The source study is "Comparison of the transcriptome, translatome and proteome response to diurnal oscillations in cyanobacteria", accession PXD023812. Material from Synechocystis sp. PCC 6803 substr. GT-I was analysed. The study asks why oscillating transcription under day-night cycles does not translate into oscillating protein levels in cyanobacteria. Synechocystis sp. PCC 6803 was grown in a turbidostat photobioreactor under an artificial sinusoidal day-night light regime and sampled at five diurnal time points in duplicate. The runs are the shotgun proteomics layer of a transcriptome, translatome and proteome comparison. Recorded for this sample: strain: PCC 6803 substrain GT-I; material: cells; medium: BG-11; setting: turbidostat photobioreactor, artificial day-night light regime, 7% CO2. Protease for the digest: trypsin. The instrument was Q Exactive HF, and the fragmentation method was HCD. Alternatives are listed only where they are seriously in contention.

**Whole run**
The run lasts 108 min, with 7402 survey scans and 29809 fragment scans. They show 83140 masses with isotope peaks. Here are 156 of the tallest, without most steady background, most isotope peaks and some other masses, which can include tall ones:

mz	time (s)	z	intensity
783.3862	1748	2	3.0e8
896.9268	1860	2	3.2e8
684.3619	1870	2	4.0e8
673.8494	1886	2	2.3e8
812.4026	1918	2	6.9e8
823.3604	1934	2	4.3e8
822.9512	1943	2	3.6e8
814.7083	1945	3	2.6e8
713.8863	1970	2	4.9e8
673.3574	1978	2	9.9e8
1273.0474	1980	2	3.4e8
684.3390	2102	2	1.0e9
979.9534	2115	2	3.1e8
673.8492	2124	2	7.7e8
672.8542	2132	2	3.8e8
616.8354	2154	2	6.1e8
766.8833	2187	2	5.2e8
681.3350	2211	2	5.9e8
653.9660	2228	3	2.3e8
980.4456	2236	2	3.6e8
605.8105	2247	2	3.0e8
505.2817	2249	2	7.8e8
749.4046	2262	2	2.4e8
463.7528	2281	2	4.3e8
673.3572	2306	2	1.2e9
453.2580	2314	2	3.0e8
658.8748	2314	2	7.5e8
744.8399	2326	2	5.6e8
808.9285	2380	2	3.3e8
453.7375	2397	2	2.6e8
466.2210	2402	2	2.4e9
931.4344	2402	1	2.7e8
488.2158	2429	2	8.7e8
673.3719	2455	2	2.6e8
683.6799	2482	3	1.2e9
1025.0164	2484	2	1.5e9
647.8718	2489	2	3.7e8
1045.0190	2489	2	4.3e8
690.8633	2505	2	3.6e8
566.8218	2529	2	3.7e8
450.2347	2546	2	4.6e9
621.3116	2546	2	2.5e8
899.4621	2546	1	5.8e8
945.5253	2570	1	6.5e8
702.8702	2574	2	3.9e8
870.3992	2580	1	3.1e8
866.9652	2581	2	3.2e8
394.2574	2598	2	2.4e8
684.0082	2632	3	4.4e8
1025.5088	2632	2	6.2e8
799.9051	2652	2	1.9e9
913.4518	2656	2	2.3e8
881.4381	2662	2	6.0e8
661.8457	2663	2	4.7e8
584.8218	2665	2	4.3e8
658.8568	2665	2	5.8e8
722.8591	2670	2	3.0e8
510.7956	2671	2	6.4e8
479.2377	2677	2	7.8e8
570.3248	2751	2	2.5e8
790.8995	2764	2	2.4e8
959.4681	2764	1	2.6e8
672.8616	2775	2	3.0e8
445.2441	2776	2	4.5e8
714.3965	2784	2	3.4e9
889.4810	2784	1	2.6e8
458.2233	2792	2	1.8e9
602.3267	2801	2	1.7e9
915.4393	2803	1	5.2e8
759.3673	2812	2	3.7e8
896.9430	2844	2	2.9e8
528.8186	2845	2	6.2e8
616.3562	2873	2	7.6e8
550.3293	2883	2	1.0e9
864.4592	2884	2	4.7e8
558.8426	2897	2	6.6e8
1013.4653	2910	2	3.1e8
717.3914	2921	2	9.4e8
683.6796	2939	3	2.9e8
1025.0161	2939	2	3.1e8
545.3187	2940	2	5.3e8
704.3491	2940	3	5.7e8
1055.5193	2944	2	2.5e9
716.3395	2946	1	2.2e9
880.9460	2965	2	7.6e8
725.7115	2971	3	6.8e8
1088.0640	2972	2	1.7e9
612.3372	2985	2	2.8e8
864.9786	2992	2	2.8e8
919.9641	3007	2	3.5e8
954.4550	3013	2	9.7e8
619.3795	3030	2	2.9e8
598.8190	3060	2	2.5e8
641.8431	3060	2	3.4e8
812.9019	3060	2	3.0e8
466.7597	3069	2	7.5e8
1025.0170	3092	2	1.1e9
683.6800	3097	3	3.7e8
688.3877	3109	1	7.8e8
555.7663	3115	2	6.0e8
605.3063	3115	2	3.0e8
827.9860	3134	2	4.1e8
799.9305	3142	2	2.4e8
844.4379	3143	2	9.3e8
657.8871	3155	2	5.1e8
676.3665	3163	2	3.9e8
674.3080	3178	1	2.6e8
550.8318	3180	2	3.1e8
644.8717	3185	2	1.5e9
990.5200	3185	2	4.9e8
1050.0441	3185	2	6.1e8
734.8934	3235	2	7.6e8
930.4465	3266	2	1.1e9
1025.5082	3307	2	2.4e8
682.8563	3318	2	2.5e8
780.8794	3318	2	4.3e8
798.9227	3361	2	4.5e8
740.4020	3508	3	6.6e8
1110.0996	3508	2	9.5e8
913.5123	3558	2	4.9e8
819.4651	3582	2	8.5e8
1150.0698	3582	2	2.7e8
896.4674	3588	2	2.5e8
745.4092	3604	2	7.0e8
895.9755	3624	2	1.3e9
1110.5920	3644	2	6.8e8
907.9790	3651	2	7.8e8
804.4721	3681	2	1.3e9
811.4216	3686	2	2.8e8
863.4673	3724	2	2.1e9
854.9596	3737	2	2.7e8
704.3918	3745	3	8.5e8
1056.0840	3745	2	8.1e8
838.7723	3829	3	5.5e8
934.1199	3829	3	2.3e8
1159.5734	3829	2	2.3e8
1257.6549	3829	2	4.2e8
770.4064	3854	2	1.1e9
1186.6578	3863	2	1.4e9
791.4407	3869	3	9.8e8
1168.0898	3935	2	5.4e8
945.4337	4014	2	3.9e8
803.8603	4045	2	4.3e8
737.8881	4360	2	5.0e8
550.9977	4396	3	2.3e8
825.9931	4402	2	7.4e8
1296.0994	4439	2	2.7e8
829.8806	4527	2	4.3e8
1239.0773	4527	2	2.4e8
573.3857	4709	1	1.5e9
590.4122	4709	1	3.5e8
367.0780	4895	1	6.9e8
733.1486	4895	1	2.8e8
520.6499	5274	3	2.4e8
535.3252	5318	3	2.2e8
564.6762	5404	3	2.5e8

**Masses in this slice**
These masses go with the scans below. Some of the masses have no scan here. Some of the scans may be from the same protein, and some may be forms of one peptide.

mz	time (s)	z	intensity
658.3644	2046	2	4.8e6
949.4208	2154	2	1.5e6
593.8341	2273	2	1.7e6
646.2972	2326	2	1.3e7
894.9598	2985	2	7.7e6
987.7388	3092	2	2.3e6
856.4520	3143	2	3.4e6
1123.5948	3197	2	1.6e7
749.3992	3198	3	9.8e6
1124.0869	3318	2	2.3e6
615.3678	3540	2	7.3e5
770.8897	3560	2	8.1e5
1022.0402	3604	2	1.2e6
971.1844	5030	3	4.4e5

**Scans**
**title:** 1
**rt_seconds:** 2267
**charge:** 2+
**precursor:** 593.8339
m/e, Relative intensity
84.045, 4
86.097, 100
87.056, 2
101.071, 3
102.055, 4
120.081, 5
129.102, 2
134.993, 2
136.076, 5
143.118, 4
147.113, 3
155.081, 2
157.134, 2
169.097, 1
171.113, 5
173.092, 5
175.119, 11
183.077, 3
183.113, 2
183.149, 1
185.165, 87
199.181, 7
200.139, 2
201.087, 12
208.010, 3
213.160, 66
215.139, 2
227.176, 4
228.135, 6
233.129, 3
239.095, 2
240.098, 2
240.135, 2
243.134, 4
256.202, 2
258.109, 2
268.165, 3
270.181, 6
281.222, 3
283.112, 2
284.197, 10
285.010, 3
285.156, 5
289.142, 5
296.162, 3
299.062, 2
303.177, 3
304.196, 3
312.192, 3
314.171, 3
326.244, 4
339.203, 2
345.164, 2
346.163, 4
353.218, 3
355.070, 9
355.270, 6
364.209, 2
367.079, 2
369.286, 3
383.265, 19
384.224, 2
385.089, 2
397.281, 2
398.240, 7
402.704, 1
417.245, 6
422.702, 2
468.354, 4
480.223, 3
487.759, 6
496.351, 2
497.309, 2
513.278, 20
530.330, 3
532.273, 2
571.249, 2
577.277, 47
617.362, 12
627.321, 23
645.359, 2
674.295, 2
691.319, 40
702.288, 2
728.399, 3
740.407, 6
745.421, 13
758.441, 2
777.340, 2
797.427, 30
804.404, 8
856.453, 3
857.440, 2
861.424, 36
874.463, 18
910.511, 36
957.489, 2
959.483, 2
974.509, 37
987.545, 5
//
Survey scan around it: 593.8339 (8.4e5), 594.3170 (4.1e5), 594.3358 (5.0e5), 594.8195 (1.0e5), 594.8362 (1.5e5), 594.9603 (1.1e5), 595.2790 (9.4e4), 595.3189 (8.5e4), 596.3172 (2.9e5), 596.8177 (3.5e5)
Assignment: VILGINPSAM[Oxidation]R
Probability: 99%
From: Sulfate adenylyltransferase (sat, P74241)
Matched peaks: L/I immonium = 86.097, N immonium = 87.056, int LG-28 = 143.118, int LG = 171.113, y1 = 175.119, a2 = 185.165, int IL-28 = 199.181, int IN-28 = 200.139, b2 = 213.160, int IL = 227.176, int IN = 228.135, int ILG = 284.197, int GIN = 285.156, y5(2+) = 289.142, b3 = 326.244, y6(2+) = 346.163, a4 = 355.270, b4 = 383.265, int ILGI = 397.281, int LGIN = 398.240, y7(2+) = 402.704, y8-17(2+) = 422.702, a5 = 468.354, y4 = 480.223, y9(2+) = 487.759, b5 = 496.351, y5-64 = 513.278, y5 = 577.277, y6-64 = 627.321, y6-17 = 674.295, y6 = 691.319, y7-64 = 740.407, y8-64 = 797.427, y7 = 804.404, y8 = 861.424, y9-64 = 910.511, y9-17 = 957.489, y9 = 974.509
Probable second peptide in the scan: EAIEQSILER (2+), giving b2 = 201.087, b3 = 314.171, y3 = 417.245, y4 = 530.330, y5 = 617.362, y6 = 745.421, y7 = 874.463, y8 = 987.545

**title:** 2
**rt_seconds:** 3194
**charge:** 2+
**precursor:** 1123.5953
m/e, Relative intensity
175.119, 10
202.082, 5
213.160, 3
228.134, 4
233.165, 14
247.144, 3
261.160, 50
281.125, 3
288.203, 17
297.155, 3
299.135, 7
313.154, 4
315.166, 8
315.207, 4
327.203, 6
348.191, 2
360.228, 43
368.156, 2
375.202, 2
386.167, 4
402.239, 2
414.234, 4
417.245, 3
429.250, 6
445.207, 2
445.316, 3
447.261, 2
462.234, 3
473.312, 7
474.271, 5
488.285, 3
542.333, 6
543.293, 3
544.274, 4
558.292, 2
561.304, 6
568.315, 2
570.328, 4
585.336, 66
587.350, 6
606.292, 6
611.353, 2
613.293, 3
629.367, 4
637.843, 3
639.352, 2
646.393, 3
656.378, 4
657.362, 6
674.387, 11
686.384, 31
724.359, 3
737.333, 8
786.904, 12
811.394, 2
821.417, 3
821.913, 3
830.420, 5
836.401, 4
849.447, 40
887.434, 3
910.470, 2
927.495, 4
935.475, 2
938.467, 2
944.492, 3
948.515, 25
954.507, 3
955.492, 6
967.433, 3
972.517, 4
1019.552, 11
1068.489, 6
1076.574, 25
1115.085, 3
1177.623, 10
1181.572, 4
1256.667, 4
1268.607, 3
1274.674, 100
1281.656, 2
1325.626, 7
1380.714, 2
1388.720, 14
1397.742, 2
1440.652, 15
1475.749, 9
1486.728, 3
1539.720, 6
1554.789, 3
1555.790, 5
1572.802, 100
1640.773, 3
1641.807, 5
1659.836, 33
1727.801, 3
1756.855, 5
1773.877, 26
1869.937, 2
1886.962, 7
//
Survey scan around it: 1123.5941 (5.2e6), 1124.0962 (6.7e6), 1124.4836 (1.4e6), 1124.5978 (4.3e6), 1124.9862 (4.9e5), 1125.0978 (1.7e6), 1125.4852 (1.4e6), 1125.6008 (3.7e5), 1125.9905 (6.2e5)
Assignment: LFVLNSPSNPTGAVYTPAEIR
Probability: 99%
From: Aspartate aminotransferase (aspC, Q55128)
Matched peaks: y1 = 175.119, int NS = 202.082, int VL = 213.160, int LN = 228.134, a2 = 233.165, int FV = 247.144, b2 = 261.160, int NSP-18 = 281.125, y2 = 288.203, int LNS-18 = 297.155, int NSP = 299.135, int LNS = 315.166, int VLN = 327.203, b3 = 360.228, int NSPS = 386.167, int VLNS = 414.234, y3 = 417.245, a4 = 445.316, b4 = 473.312, int FVLN = 474.271, y4 = 488.285, y5-17 = 568.315, b5-17 = 570.328, y5 = 585.336, b5 = 587.350, y12(2+) = 637.843, a6 = 646.393, b6-18 = 656.378, b6-17 = 657.362, b6 = 674.387, y6 = 686.384, y15(2+) = 786.904, y16-18(2+) = 821.417, y16-17(2+) = 821.913, y16(2+) = 830.420, y7 = 849.447, y17(2+) = 887.434, y18-17(2+) = 935.475, y8 = 948.515, b9-18 = 954.507, b9-17 = 955.492, b9 = 972.517, y9 = 1019.552, y10 = 1076.574, prec-17(2+) = 1115.085, y11 = 1177.623, y12-18 = 1256.667, y12 = 1274.674, b13-17 = 1281.656, b14-17 = 1380.714, y13 = 1388.720, b14 = 1397.742, y14 = 1475.749, y15-18 = 1554.789, y15-18 M+1 = 1555.790, y15 = 1572.802, y16 = 1659.836, y17-17 = 1756.855, y17 = 1773.877, y18-17 = 1869.937, y18 = 1886.962
Probable second peptide in the scan: GTDC[Carbamidomethyl]SSTVDGSLTMVMGGDMVK (2+), giving y6 = 606.292, y7 = 737.333, y8 = 836.401, y10 = 1068.489, y11 = 1181.572, y12 = 1268.607, y13 = 1325.626, y14 = 1440.652, y15 = 1539.720, y16 = 1640.773, y17 = 1727.801

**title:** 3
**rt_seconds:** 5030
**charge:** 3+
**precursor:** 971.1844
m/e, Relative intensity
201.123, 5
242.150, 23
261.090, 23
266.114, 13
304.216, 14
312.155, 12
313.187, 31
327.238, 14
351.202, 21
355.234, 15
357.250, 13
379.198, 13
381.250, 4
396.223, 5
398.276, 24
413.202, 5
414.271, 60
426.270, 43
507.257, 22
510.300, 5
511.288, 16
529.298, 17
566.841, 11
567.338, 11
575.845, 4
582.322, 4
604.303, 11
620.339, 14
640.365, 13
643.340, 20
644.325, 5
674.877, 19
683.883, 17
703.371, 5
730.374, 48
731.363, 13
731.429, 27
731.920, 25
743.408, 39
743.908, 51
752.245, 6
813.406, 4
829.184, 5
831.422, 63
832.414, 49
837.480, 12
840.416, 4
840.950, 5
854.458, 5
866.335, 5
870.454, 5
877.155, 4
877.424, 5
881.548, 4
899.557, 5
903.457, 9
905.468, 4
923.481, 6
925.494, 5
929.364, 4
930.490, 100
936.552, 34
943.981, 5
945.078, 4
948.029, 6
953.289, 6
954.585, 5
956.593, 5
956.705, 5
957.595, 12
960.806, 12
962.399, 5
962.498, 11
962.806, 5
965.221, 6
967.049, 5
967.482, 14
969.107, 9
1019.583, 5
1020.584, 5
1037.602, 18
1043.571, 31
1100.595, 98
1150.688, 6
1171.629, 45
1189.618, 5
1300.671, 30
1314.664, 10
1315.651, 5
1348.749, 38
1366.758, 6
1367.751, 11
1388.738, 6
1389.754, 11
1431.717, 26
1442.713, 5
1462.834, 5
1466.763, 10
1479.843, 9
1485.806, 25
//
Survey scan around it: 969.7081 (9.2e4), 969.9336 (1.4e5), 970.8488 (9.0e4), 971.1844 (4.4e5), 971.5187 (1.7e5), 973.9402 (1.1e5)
Assignment: no confident match
Several fragments fit a peptide of similar m/z: LAGLAPNTVVTLESLMEAGIVTSNDGPLK (3+), giving b3 = 242.150, b4 = 355.234, y3 = 357.250, y4 = 414.271, b5 = 426.270, y5 = 529.298, y6 = 643.340, y7 = 730.374, y8 = 831.422, b9 = 837.480, y9 = 930.490, b10 = 936.552, b11 = 1037.602, y10 = 1043.571, y11 = 1100.595, b12 = 1150.688, y12 = 1171.629, y13 = 1300.671, b14 = 1366.758, y14 = 1431.717, b15 = 1479.843

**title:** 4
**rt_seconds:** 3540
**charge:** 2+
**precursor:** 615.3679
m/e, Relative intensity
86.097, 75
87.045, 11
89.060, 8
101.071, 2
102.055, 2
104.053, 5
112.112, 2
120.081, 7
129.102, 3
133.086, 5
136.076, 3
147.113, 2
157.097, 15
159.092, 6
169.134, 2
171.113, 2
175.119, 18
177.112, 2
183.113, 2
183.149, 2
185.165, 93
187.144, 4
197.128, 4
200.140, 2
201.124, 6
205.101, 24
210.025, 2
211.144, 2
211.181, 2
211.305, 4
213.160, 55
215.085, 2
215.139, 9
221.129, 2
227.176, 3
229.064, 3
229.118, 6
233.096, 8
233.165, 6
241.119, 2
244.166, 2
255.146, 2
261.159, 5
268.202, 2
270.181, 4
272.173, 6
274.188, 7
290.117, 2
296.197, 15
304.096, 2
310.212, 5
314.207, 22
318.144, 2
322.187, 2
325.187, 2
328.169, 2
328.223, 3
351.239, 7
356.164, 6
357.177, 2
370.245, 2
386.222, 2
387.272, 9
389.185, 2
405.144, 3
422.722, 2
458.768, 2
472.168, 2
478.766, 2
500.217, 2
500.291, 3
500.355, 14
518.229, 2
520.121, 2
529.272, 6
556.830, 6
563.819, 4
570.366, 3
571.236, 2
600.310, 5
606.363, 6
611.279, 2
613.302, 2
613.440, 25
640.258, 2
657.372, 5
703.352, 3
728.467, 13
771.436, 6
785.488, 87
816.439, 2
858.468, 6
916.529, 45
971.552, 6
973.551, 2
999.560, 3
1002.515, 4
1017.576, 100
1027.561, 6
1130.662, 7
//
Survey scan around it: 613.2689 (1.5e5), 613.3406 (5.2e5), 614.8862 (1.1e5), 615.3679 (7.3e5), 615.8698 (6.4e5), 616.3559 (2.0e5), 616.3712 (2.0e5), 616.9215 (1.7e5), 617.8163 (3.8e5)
Assignment: VLTMGDILLVR
Probability: 99%
From: Uncharacterized transporter sll0640 (sll0640, P72958)
Matched peaks: L/I immonium = 86.097, M immonium = 104.053, y1 = 175.119, a2 = 185.165, int LT-28 = 187.144, int LT-18 = 197.128, int DI-28 = 201.124, int TM-28 = 205.101, b2 = 213.160, int TM-18 = 215.085, int LT = 215.139, int IL = 227.176, int DI = 229.118, int TM = 233.096, y2 = 274.188, int TMG = 290.117, b3-18 = 296.197, int MGD = 304.096, b3 = 314.207, y3-17 = 370.245, y3 = 387.272, int TMGD = 405.144, y8(2+) = 458.768, y9-18(2+) = 500.291, y4 = 500.355, y10-18(2+) = 556.830, prec-18(2+) = 606.363, y5 = 613.440, y6 = 728.467, y7 = 785.488, y8 = 916.529, y9-18 = 999.560, y9 = 1017.576, y10 = 1130.662

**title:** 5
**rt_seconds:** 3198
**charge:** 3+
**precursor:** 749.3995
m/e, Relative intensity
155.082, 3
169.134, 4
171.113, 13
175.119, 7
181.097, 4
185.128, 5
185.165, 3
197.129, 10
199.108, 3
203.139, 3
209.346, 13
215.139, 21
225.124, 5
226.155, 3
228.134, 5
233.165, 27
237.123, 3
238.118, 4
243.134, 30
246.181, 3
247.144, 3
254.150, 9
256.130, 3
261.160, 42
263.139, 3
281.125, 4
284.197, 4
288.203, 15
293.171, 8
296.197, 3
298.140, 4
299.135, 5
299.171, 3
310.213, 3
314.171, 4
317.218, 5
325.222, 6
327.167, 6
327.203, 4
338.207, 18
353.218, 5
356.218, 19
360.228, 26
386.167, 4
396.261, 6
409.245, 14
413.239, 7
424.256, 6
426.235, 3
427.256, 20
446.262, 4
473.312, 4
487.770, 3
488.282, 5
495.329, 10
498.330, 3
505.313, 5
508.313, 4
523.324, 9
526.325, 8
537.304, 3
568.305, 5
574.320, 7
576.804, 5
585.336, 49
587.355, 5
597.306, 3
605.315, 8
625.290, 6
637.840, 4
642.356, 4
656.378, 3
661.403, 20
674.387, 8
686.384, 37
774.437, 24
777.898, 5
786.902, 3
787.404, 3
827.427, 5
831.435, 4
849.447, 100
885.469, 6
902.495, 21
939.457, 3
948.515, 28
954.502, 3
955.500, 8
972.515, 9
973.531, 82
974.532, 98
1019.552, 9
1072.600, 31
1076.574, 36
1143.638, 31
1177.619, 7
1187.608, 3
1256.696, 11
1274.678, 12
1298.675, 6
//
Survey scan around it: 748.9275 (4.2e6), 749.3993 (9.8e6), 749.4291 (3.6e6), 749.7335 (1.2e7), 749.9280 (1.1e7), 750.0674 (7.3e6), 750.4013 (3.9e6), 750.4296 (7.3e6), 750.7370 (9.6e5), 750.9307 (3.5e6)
The same neutral mass as scan 2, in a different charge state and at about the same time. Recurring here: that scan's y7, y8, y9, y10, y11, y12, y12(2+) and y15(2+).
Assignment: LFVLNSPSNPTGAVYTPAEIR
Probability: 99%
From: Aspartate aminotransferase (aspC, Q55128)
Matched peaks: y1 = 175.119, int GAV = 228.134, a2 = 233.165, int PTG-18 = 238.118, int PTG = 256.130, b2 = 261.160, int NSP-18 = 281.125, y2 = 288.203, y5(2+) = 293.171, int PAE = 298.140, int NSP = 299.135, int AEI = 314.171, int PTGA = 327.167, int VLN = 327.203, b3 = 360.228, int NSPS = 386.167, int PTGAV = 426.235, b4 = 473.312, y4 = 488.282, y5-17 = 568.305, y5 = 585.336, b5 = 587.355, y12(2+) = 637.840, b6-18 = 656.378, b6 = 674.387, y6 = 686.384, y15-18(2+) = 777.898, y15(2+) = 786.902, y15(2+) M+1 = 787.404, y7-18 = 831.435, y7 = 849.447, y8 = 948.515, b9-18 = 954.502, b9 = 972.515, y9 = 1019.552, y10 = 1076.574, y11 = 1177.619, y12 = 1274.678, b13 = 1298.675
Probable second peptide in the scan: ELLAVAQSLQEAVK (2+), giving b2 = 243.134, y2 = 246.181, y3 = 317.218, b3 = 356.218, b4 = 427.256, y4 = 446.262, b5 = 526.325, y5 = 574.320, y7 = 774.437, y8 = 902.495, y9 = 973.531, y10 = 1072.600, y11 = 1143.638

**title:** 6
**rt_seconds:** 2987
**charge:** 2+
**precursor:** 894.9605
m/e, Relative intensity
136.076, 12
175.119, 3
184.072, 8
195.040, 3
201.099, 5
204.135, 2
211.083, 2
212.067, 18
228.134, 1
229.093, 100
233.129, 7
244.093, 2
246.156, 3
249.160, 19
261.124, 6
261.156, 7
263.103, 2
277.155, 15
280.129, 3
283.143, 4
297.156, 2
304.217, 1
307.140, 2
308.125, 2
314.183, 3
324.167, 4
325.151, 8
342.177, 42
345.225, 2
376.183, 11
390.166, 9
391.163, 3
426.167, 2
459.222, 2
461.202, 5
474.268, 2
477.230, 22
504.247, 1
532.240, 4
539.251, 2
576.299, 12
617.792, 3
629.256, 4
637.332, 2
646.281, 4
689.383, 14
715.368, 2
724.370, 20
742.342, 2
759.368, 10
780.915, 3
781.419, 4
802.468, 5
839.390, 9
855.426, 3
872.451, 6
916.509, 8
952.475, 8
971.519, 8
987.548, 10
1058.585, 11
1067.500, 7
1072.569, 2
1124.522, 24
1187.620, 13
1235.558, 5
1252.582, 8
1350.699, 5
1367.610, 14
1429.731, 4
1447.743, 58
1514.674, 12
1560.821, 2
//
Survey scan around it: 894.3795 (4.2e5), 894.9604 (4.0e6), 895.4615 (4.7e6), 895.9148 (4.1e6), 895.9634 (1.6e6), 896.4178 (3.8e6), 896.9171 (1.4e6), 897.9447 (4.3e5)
Assignment: NNLPYEAANILVTN[Deamidated]GGK
Probability: 99%
From: Aspartate aminotransferase (aspC, Q55128)
Matched peaks: Y immonium = 136.076, a2 = 201.099, y2 = 204.135, b2-18 = 211.083, b2-17 = 212.067, int NL = 228.134, b2 = 229.093, int PY-28 = 233.129, int PY = 261.124, y3 = 261.156, a3 = 314.183, b3-18 = 324.167, b3-17 = 325.151, b3 = 342.177, y4 = 376.183, int PYE = 390.166, y5-18 = 459.222, int PYEA = 461.202, y5 = 477.230, int PYEAA = 532.240, y6 = 576.299, int PYEAAN = 646.281, y7 = 689.383, y14-18(2+) = 715.368, y14(2+) = 724.370, y15(2+) = 780.915, y15(2+) M+1 = 781.419, y8 = 802.468, y9 = 916.509, y10 = 987.548, y11 = 1058.585, y12 = 1187.620, y13 = 1350.699, y14-18 = 1429.731, y14 = 1447.743, y15 = 1560.821

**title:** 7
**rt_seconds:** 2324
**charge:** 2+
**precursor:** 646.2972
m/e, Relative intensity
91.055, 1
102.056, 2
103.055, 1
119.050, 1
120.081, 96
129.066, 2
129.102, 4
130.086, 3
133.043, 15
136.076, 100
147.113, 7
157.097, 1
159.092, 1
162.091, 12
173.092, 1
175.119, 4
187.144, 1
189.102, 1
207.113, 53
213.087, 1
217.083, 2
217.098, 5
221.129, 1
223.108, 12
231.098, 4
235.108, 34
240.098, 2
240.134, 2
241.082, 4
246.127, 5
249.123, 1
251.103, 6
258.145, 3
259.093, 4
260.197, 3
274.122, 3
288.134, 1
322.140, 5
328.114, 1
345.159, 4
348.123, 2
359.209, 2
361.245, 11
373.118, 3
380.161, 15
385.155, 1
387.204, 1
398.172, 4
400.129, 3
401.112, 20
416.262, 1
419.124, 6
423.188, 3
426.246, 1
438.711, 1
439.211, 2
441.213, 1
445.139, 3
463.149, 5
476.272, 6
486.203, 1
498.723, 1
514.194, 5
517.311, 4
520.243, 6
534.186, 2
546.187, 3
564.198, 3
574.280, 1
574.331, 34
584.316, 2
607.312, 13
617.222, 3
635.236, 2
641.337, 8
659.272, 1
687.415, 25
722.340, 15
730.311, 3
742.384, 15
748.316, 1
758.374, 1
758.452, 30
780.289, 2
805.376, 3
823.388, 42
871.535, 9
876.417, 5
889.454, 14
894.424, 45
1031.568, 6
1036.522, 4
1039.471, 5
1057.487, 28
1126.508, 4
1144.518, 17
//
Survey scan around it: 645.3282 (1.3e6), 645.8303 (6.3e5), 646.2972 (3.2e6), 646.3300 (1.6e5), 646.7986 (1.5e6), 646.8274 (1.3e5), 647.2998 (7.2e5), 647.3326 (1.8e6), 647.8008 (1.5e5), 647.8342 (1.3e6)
Assignment: FSYATDMDTIK
Probability: 99%
From: Aspartate aminotransferase (aspC, Q55128)
Matched peaks: F immonium = 120.081, y1-18 = 129.102, y1-17 = 130.086, Y immonium = 136.076, y1 = 147.113, int AT = 173.092, a2 = 207.113, int TD = 217.083, b2-18 = 217.098, int SY-28 = 223.108, b2 = 235.108, int SY = 251.103, y2 = 260.197, int SYA = 322.140, int TDM = 348.123, y3 = 361.245, b3-18 = 380.161, b3 = 398.172, int SYAT = 423.188, y8-18(2+) = 438.711, int TDMD = 463.149, y4 = 476.272, y9-18(2+) = 520.243, y5 = 607.312, y6 = 722.340, y7-18 = 805.376, y7 = 823.388, y8-18 = 876.417, y8 = 894.424, y9-18 = 1039.471, y9 = 1057.487, y10-18 = 1126.508, y10 = 1144.518
Probable second peptide in the scan: EQC[Carbamidomethyl]LALGTQLR (2+), giving y1 = 175.119, y3 = 416.262, y4 = 517.311, y5 = 574.331, y6 = 687.415, y7 = 758.452, y8 = 871.535, y9 = 1031.568

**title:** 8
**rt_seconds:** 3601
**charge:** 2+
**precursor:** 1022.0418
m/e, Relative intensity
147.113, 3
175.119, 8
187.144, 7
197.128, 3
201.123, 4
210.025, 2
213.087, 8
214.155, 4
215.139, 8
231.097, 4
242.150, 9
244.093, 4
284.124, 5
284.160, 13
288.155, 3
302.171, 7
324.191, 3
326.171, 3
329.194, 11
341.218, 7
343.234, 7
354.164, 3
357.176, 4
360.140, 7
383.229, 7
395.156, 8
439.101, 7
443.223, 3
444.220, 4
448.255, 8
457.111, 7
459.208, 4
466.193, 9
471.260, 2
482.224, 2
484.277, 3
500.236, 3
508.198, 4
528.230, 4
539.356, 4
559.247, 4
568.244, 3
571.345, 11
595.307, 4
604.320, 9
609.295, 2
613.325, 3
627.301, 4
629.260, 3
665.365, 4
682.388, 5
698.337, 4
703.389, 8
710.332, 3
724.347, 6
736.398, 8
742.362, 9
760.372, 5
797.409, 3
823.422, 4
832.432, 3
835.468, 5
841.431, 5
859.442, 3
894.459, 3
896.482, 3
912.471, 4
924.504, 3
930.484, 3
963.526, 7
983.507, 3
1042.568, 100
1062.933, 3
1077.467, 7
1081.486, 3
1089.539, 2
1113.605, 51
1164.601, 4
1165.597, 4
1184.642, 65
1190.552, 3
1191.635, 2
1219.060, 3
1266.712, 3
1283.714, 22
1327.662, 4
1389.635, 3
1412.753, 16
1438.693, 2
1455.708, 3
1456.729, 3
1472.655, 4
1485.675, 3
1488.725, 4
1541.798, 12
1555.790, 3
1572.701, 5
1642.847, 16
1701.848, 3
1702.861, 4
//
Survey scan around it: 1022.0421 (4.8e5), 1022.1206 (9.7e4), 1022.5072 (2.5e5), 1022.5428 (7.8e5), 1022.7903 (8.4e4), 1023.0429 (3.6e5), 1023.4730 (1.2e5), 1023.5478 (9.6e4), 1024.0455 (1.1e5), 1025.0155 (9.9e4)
Assignment: TLSVTEEVAAPLEVGSWVR
Probability: 99%
From: Sulfate adenylyltransferase (sat, P74241)
Matched peaks: y1 = 175.119, a2 = 187.144, b2-18 = 197.128, int LS = 201.123, int TE-18 = 213.087, b2 = 215.139, int TE = 231.097, int VAA = 242.150, b3-18 = 284.160, int SVT = 288.155, b3 = 302.171, int TEE = 360.140, b4-18 = 383.229, int VTEE = 459.208, b5-18 = 484.277, y5 = 604.320, b6-18 = 613.325, y6 = 703.389, b7-18 = 742.362, b7 = 760.372, y7 = 832.432, b8-18 = 841.431, b8 = 859.442, b9-18 = 912.471, b9 = 930.484, b10-18 = 983.507, y9 = 1042.568, y10 = 1113.605, y11 = 1184.642, y12 = 1283.714, y13 = 1412.753, y14 = 1541.798, y15 = 1642.847

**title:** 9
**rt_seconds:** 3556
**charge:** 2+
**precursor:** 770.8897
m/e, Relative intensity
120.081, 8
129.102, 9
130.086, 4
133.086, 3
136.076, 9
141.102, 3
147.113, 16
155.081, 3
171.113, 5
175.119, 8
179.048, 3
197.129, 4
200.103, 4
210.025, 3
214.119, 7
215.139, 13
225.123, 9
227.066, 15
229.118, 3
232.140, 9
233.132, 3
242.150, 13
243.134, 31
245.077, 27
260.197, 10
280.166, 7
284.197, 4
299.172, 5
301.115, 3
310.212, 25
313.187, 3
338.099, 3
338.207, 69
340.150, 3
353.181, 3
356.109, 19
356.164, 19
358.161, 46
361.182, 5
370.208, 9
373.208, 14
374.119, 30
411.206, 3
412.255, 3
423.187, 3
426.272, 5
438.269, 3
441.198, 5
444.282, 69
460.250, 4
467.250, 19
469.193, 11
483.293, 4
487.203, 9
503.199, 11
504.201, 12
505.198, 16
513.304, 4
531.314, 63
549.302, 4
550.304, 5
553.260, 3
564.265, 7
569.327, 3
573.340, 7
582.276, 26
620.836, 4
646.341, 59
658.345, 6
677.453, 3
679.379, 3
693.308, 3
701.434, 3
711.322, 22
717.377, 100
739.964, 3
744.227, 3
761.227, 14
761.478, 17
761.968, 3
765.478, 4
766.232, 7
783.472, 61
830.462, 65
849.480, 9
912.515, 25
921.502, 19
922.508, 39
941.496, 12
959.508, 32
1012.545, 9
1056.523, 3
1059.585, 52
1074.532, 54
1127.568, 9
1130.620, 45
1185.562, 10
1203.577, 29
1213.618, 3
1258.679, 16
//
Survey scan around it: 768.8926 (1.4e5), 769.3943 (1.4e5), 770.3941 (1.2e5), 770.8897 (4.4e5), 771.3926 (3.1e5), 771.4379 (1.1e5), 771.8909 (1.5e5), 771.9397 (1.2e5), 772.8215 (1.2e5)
Assignment: [Gln->pyro-Glu]-QLIEDELADSPSLK
Probability: 99%
From: Slr1812 protein (slr1812, P73697)
Matched peaks: y1-18 = 129.102, y1-17 = 130.086, y1 = 147.113, a2 = 197.129, int IE-28 = 215.139, b2 = 225.123, int ED-18 = 227.066, int IE = 243.134, int ED = 245.077, y2 = 260.197, a3 = 310.212, b3 = 338.207, int IED-18 = 340.150, int EDE-18 = 356.109, int IED = 358.161, int EDE = 374.119, y4-18 = 426.272, y4 = 444.282, b4 = 467.250, int IEDE = 487.203, y5-18 = 513.304, y5 = 531.314, b5-18 = 564.265, b5 = 582.276, y6 = 646.341, b6-18 = 693.308, b6 = 711.322, y7 = 717.377, y8 = 830.462, y9-18 = 941.496, y9 = 959.508, y10-18 = 1056.523, y10 = 1074.532, y11-18 = 1185.562, y11 = 1203.577
Probable second peptide in the scan: LGIQAFEPILVEGR (2+), giving b2 = 171.113, y1 = 175.119, y2 = 232.140, b3 = 284.197, y3 = 361.182, b4 = 412.255, y4 = 460.250, b5 = 483.293, y7 = 783.472, y8 = 912.515, y9 = 1059.585, y10 = 1130.620, y11 = 1258.679

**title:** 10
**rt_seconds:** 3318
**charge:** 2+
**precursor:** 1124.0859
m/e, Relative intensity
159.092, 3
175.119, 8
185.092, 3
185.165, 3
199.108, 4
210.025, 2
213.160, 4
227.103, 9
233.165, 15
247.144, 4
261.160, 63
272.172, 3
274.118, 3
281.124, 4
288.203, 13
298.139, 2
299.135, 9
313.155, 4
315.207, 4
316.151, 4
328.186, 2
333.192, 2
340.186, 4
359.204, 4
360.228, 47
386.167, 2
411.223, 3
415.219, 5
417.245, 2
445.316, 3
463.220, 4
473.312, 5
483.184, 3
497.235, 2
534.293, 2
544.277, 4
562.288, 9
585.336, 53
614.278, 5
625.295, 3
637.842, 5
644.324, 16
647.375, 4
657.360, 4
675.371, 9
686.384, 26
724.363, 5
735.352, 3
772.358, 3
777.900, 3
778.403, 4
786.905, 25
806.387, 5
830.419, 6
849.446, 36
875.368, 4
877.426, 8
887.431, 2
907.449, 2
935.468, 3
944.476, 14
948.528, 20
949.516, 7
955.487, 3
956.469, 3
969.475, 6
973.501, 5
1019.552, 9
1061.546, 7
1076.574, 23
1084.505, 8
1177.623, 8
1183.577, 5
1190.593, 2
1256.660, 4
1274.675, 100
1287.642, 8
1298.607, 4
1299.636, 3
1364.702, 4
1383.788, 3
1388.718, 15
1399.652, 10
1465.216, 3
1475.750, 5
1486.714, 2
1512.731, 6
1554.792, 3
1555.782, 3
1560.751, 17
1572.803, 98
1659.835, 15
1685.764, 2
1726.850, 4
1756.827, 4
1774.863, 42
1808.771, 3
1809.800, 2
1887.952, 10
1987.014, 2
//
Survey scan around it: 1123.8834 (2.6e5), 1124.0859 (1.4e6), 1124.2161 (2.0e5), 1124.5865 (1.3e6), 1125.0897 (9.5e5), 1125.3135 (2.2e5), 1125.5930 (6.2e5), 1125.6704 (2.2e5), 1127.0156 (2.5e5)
Relative to scan 5, this peptide measures about 0.98 Da heavier. Recurring here: that scan's y6, y7, y9, y10, y11, y12, y12(2+) and y15(2+). Moved by the same mass: that scan's b6 to 675.371, b9 to 973.501.
Assignment: LFVLN[Deamidated]SPSNPTGAVYTPAEIR
Probability: 99%
From: Aspartate aminotransferase (aspC, Q55128)
Matched peaks: y1 = 175.119, int SP = 185.092, int VL-28 = 185.165, int PT = 199.108, int VL = 213.160, a2 = 233.165, int FV = 247.144, b2 = 261.160, int PSN-18 = 281.124, y2 = 288.203, int PAE = 298.139, int PSN = 299.135, int LN[Deamidated]S = 316.151, int VLN[Deamidated] = 328.186, b3 = 360.228, int SPSN = 386.167, int PAEI = 411.223, int VLN[Deamidated]S = 415.219, y3 = 417.245, a4 = 445.316, b4 = 473.312, int PSNPT = 497.235, y5 = 585.336, y12(2+) = 637.842, a6 = 647.375, b6-18 = 657.360, b6 = 675.371, y6 = 686.384, y15-18(2+) = 777.900, y15-18(2+) M+1 = 778.403, y15(2+) = 786.905, y16(2+) = 830.419, y7 = 849.446, y18-18(2+) = 935.468, y18(2+) = 944.476, b9-18 = 955.487, b9-17 = 956.469, b9 = 973.501, y9 = 1019.552, y10 = 1076.574, y11 = 1177.623, y12-18 = 1256.660, y12 = 1274.675, y13 = 1388.718, y14 = 1475.750, y15-18 = 1554.792, y15-17 = 1555.782, y15 = 1572.803, y16 = 1659.835, y17 = 1774.863, y18 = 1887.952, y19 = 1987.014

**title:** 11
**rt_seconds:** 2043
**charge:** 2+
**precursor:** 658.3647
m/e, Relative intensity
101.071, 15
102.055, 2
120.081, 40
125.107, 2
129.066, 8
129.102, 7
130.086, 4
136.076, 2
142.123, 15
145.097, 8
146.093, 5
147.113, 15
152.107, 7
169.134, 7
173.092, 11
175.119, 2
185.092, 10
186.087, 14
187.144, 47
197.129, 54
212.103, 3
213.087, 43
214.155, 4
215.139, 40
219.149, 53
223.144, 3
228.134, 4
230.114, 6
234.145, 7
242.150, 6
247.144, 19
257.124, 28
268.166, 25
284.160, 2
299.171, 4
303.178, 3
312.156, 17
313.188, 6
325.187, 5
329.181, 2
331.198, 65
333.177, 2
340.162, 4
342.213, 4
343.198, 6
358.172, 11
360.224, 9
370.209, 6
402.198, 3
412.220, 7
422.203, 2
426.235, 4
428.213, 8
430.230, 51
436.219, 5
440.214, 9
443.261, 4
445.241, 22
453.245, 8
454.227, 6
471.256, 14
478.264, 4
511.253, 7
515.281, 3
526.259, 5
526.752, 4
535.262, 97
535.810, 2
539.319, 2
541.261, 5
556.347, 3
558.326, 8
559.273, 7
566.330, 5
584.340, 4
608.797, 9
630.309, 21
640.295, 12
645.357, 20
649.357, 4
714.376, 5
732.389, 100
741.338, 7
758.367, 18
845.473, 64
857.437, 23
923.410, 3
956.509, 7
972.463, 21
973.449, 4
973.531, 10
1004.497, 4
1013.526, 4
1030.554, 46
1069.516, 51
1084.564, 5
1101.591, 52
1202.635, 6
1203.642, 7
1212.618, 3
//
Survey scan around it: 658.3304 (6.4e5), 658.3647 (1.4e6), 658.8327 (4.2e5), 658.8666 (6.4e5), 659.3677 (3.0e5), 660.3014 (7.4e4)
Assignment: LTAGQISSLNPSK
Probability: 99%
From: Phytochrome-like protein Cph1 (cph1, Q55168)
Matched peaks: Q immonium = 101.071, int AG = 129.066, y1-18 = 129.102, y1-17 = 130.086, int TA-28 = 145.097, y1 = 147.113, int TA = 173.092, int PS = 185.092, int GQ = 186.087, a2 = 187.144, b2-18 = 197.129, int NP = 212.103, int QI-28 = 214.155, b2 = 215.139, int LN = 228.134, int TAG = 230.114, y2 = 234.145, int QI = 242.150, int AGQ = 257.124, b3-18 = 268.166, int GQI = 299.171, y3-18 = 313.188, b4-18 = 325.187, int QIS = 329.181, y3 = 331.198, b4 = 343.198, int TAGQ = 358.172, int AGQI = 370.209, int SSLN = 402.198, int SLNP = 412.220, y4-17 = 428.213, a5 = 443.261, y4 = 445.241, b5-18 = 453.245, b5-17 = 454.227, b5 = 471.256, y9-18(2+) = 478.264, a6 = 556.347, y5 = 558.326, b6-18 = 566.330, b6 = 584.340, y6 = 645.357, prec-18(2+) = 649.357, y7-18 = 714.376, y7 = 732.389, y8 = 845.473, y9-17 = 956.509, y9 = 973.531, y10-17 = 1013.526, y10 = 1030.554, y11-17 = 1084.564, y11 = 1101.591, y12 = 1202.635, y12 M+1 = 1203.642
Probable second peptide in the scan: VFPDVQAEPGEK (2+), giving b2 = 247.144, y3 = 333.177, y4 = 430.230, y5 = 559.273, y6 = 630.309, y7 = 758.367, y8 = 857.437, y9 = 972.463, y10 = 1069.516

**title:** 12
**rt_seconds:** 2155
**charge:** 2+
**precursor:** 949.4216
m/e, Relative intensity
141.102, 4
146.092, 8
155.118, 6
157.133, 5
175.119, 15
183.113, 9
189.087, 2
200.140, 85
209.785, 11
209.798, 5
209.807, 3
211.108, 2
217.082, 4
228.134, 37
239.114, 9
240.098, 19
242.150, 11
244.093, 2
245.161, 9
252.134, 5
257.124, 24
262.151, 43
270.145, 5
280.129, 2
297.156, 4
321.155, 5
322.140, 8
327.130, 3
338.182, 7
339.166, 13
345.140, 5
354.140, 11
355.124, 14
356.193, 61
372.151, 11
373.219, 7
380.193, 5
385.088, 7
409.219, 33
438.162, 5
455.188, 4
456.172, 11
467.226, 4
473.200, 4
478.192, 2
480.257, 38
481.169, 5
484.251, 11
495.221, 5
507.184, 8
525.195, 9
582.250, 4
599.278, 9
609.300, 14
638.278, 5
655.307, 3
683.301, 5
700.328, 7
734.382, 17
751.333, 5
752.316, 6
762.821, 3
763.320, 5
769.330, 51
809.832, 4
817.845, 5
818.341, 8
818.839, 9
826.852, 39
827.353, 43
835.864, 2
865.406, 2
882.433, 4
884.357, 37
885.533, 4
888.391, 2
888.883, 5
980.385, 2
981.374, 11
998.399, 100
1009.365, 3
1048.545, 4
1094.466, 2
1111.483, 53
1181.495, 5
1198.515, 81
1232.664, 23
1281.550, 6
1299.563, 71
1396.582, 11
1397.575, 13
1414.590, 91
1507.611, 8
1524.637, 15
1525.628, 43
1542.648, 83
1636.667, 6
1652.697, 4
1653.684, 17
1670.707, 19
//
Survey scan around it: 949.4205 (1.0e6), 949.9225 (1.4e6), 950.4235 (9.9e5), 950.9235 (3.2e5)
Assignment: NLQQDTSLNDC[Carbamidomethyl]EAFSR
Probability: 99%
From: Ribosome maturation factor RimP (rimP, P72687)
Matched peaks: y1 = 175.119, int TS = 189.087, a2 = 200.140, b2-17 = 211.108, int DT = 217.082, b2 = 228.134, int LQ = 242.150, int QD = 244.093, int QQ = 257.124, y2 = 262.151, int QDT-18 = 327.130, b3-18 = 338.182, b3-17 = 339.166, int QDT = 345.140, b3 = 356.193, int QQD = 372.151, y3 = 409.219, b4-17 = 467.226, int QQDT = 473.200, y4 = 480.257, b4 = 484.251, b5-17 = 582.250, b5 = 599.278, y5 = 609.300, b6-17 = 683.301, b6 = 700.328, y13-18(2+) = 762.821, y13-17(2+) = 763.320, y6 = 769.330, y14-18(2+) = 826.852, y14-18(2+) M+1 = 827.353, y14(2+) = 835.864, b8-18 = 882.433, y7 = 884.357, y8-18 = 980.385, y8-17 = 981.374, y8 = 998.399, y9-17 = 1094.466, y9 = 1111.483, y10-17 = 1181.495, y10 = 1198.515, y11-18 = 1281.550, y11 = 1299.563, y12-18 = 1396.582, y12-17 = 1397.575, y12 = 1414.590, y13-18 = 1524.637, y13-17 = 1525.628, y13 = 1542.648, y14-18 = 1652.697, y14-17 = 1653.684, y14 = 1670.707

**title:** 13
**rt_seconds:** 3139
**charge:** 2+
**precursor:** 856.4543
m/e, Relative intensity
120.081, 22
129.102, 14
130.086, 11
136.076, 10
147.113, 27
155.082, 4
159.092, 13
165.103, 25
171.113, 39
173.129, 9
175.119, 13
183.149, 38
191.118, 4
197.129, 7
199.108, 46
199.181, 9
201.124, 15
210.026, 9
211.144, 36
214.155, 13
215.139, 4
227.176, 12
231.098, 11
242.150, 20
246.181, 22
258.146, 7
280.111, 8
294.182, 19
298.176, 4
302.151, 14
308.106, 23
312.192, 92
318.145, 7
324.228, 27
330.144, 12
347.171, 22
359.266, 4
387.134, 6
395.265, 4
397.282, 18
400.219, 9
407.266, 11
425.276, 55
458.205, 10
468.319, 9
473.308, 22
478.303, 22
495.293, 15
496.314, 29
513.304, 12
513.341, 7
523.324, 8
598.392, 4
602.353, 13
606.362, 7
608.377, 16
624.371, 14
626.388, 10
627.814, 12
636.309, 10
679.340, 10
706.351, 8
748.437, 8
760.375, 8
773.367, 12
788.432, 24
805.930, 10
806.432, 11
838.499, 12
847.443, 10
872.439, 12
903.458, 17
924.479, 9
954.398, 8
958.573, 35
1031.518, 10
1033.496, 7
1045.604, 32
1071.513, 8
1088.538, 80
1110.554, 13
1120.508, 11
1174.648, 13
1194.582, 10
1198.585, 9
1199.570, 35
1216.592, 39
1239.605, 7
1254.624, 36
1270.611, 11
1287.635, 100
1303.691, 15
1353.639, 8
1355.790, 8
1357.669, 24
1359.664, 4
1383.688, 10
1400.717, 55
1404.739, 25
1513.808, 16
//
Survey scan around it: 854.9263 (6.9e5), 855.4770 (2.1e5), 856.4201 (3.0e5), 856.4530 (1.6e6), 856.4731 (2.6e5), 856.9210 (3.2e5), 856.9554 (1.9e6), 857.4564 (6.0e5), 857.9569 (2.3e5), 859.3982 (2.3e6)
Assignment: TPILAQGQDWENLVK
Probability: 99%
From: Slr6047 protein (slr6047, Q6YRV7)
Matched peaks: y1-18 = 129.102, y1-17 = 130.086, y1 = 147.113, W immonium = 159.092, a2 = 171.113, int PI-28 = 183.149, b2 = 199.108, int IL-28 = 199.181, int PI = 211.144, int IL = 227.176, y2 = 246.181, b3-18 = 294.182, b3 = 312.192, int PIL = 324.228, y3 = 359.266, int PILA = 395.265, a4 = 397.282, b4-18 = 407.266, b4 = 425.276, a5 = 468.319, y4 = 473.308, b5-18 = 478.303, b5 = 496.314, int PILAQ = 523.324, y5 = 602.353, b6-18 = 606.362, b6 = 624.371, y6 = 788.432, y14(2+) = 805.930, y14(2+) M+1 = 806.432, prec-18(2+) = 847.443, y7 = 903.458, b9 = 924.479, y8 = 1031.518, y9-17 = 1071.513, y9 = 1088.538, b10 = 1110.554, y10-18 = 1198.585, y10-17 = 1199.570, y10 = 1216.592, b11 = 1239.605, y11-17 = 1270.611, y11 = 1287.635, b12 = 1353.639, y12-17 = 1383.688, y12 = 1400.717, y13 = 1513.808

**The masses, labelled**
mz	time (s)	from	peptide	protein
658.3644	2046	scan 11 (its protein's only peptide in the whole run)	LTAGQISSLNPSK	cph1 (rests on one peptide)
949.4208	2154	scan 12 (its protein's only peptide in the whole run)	NLQQDTSLNDC[Carbamidomethyl]EAFSR	rimP (rests on one peptide)
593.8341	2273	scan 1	VILGINPSAM[Oxidation]R	sat
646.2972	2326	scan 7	FSYATDMDTIK	aspC
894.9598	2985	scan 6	NNLPYEAANILVTN[Deamidated]GGK	aspC
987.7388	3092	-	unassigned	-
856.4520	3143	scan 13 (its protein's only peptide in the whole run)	TPILAQGQDWENLVK	Slr6047 protein (Q6YRV7) (rests on one peptide)
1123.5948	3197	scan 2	LFVLNSPSNPTGAVYTPAEIR	aspC
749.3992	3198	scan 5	LFVLNSPSNPTGAVYTPAEIR	aspC
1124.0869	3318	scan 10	LFVLN[Deamidated]SPSNPTGAVYTPAEIR	aspC
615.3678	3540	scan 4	VLTMGDILLVR	sll0640
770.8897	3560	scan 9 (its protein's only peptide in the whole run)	[Gln->pyro-Glu]-QLIEDELADSPSLK	Slr1812 protein (P73697) (rests on one peptide)
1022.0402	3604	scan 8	TLSVTEEVAAPLEVGSWVR	sat
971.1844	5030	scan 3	unassigned	-

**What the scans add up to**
- Scans 1 and 8: 2 peptides of Sulfate adenylyltransferase (sat, P74241). These scans cover residues 88-106 and 257-267 of its 390 residues.
- Scans 2, 5, 6, 7 and 10: 3 peptides of Aspartate aminotransferase (aspC, Q55128). These scans cover residues 84-100, 166-186 and 365-375 of its 389 residues.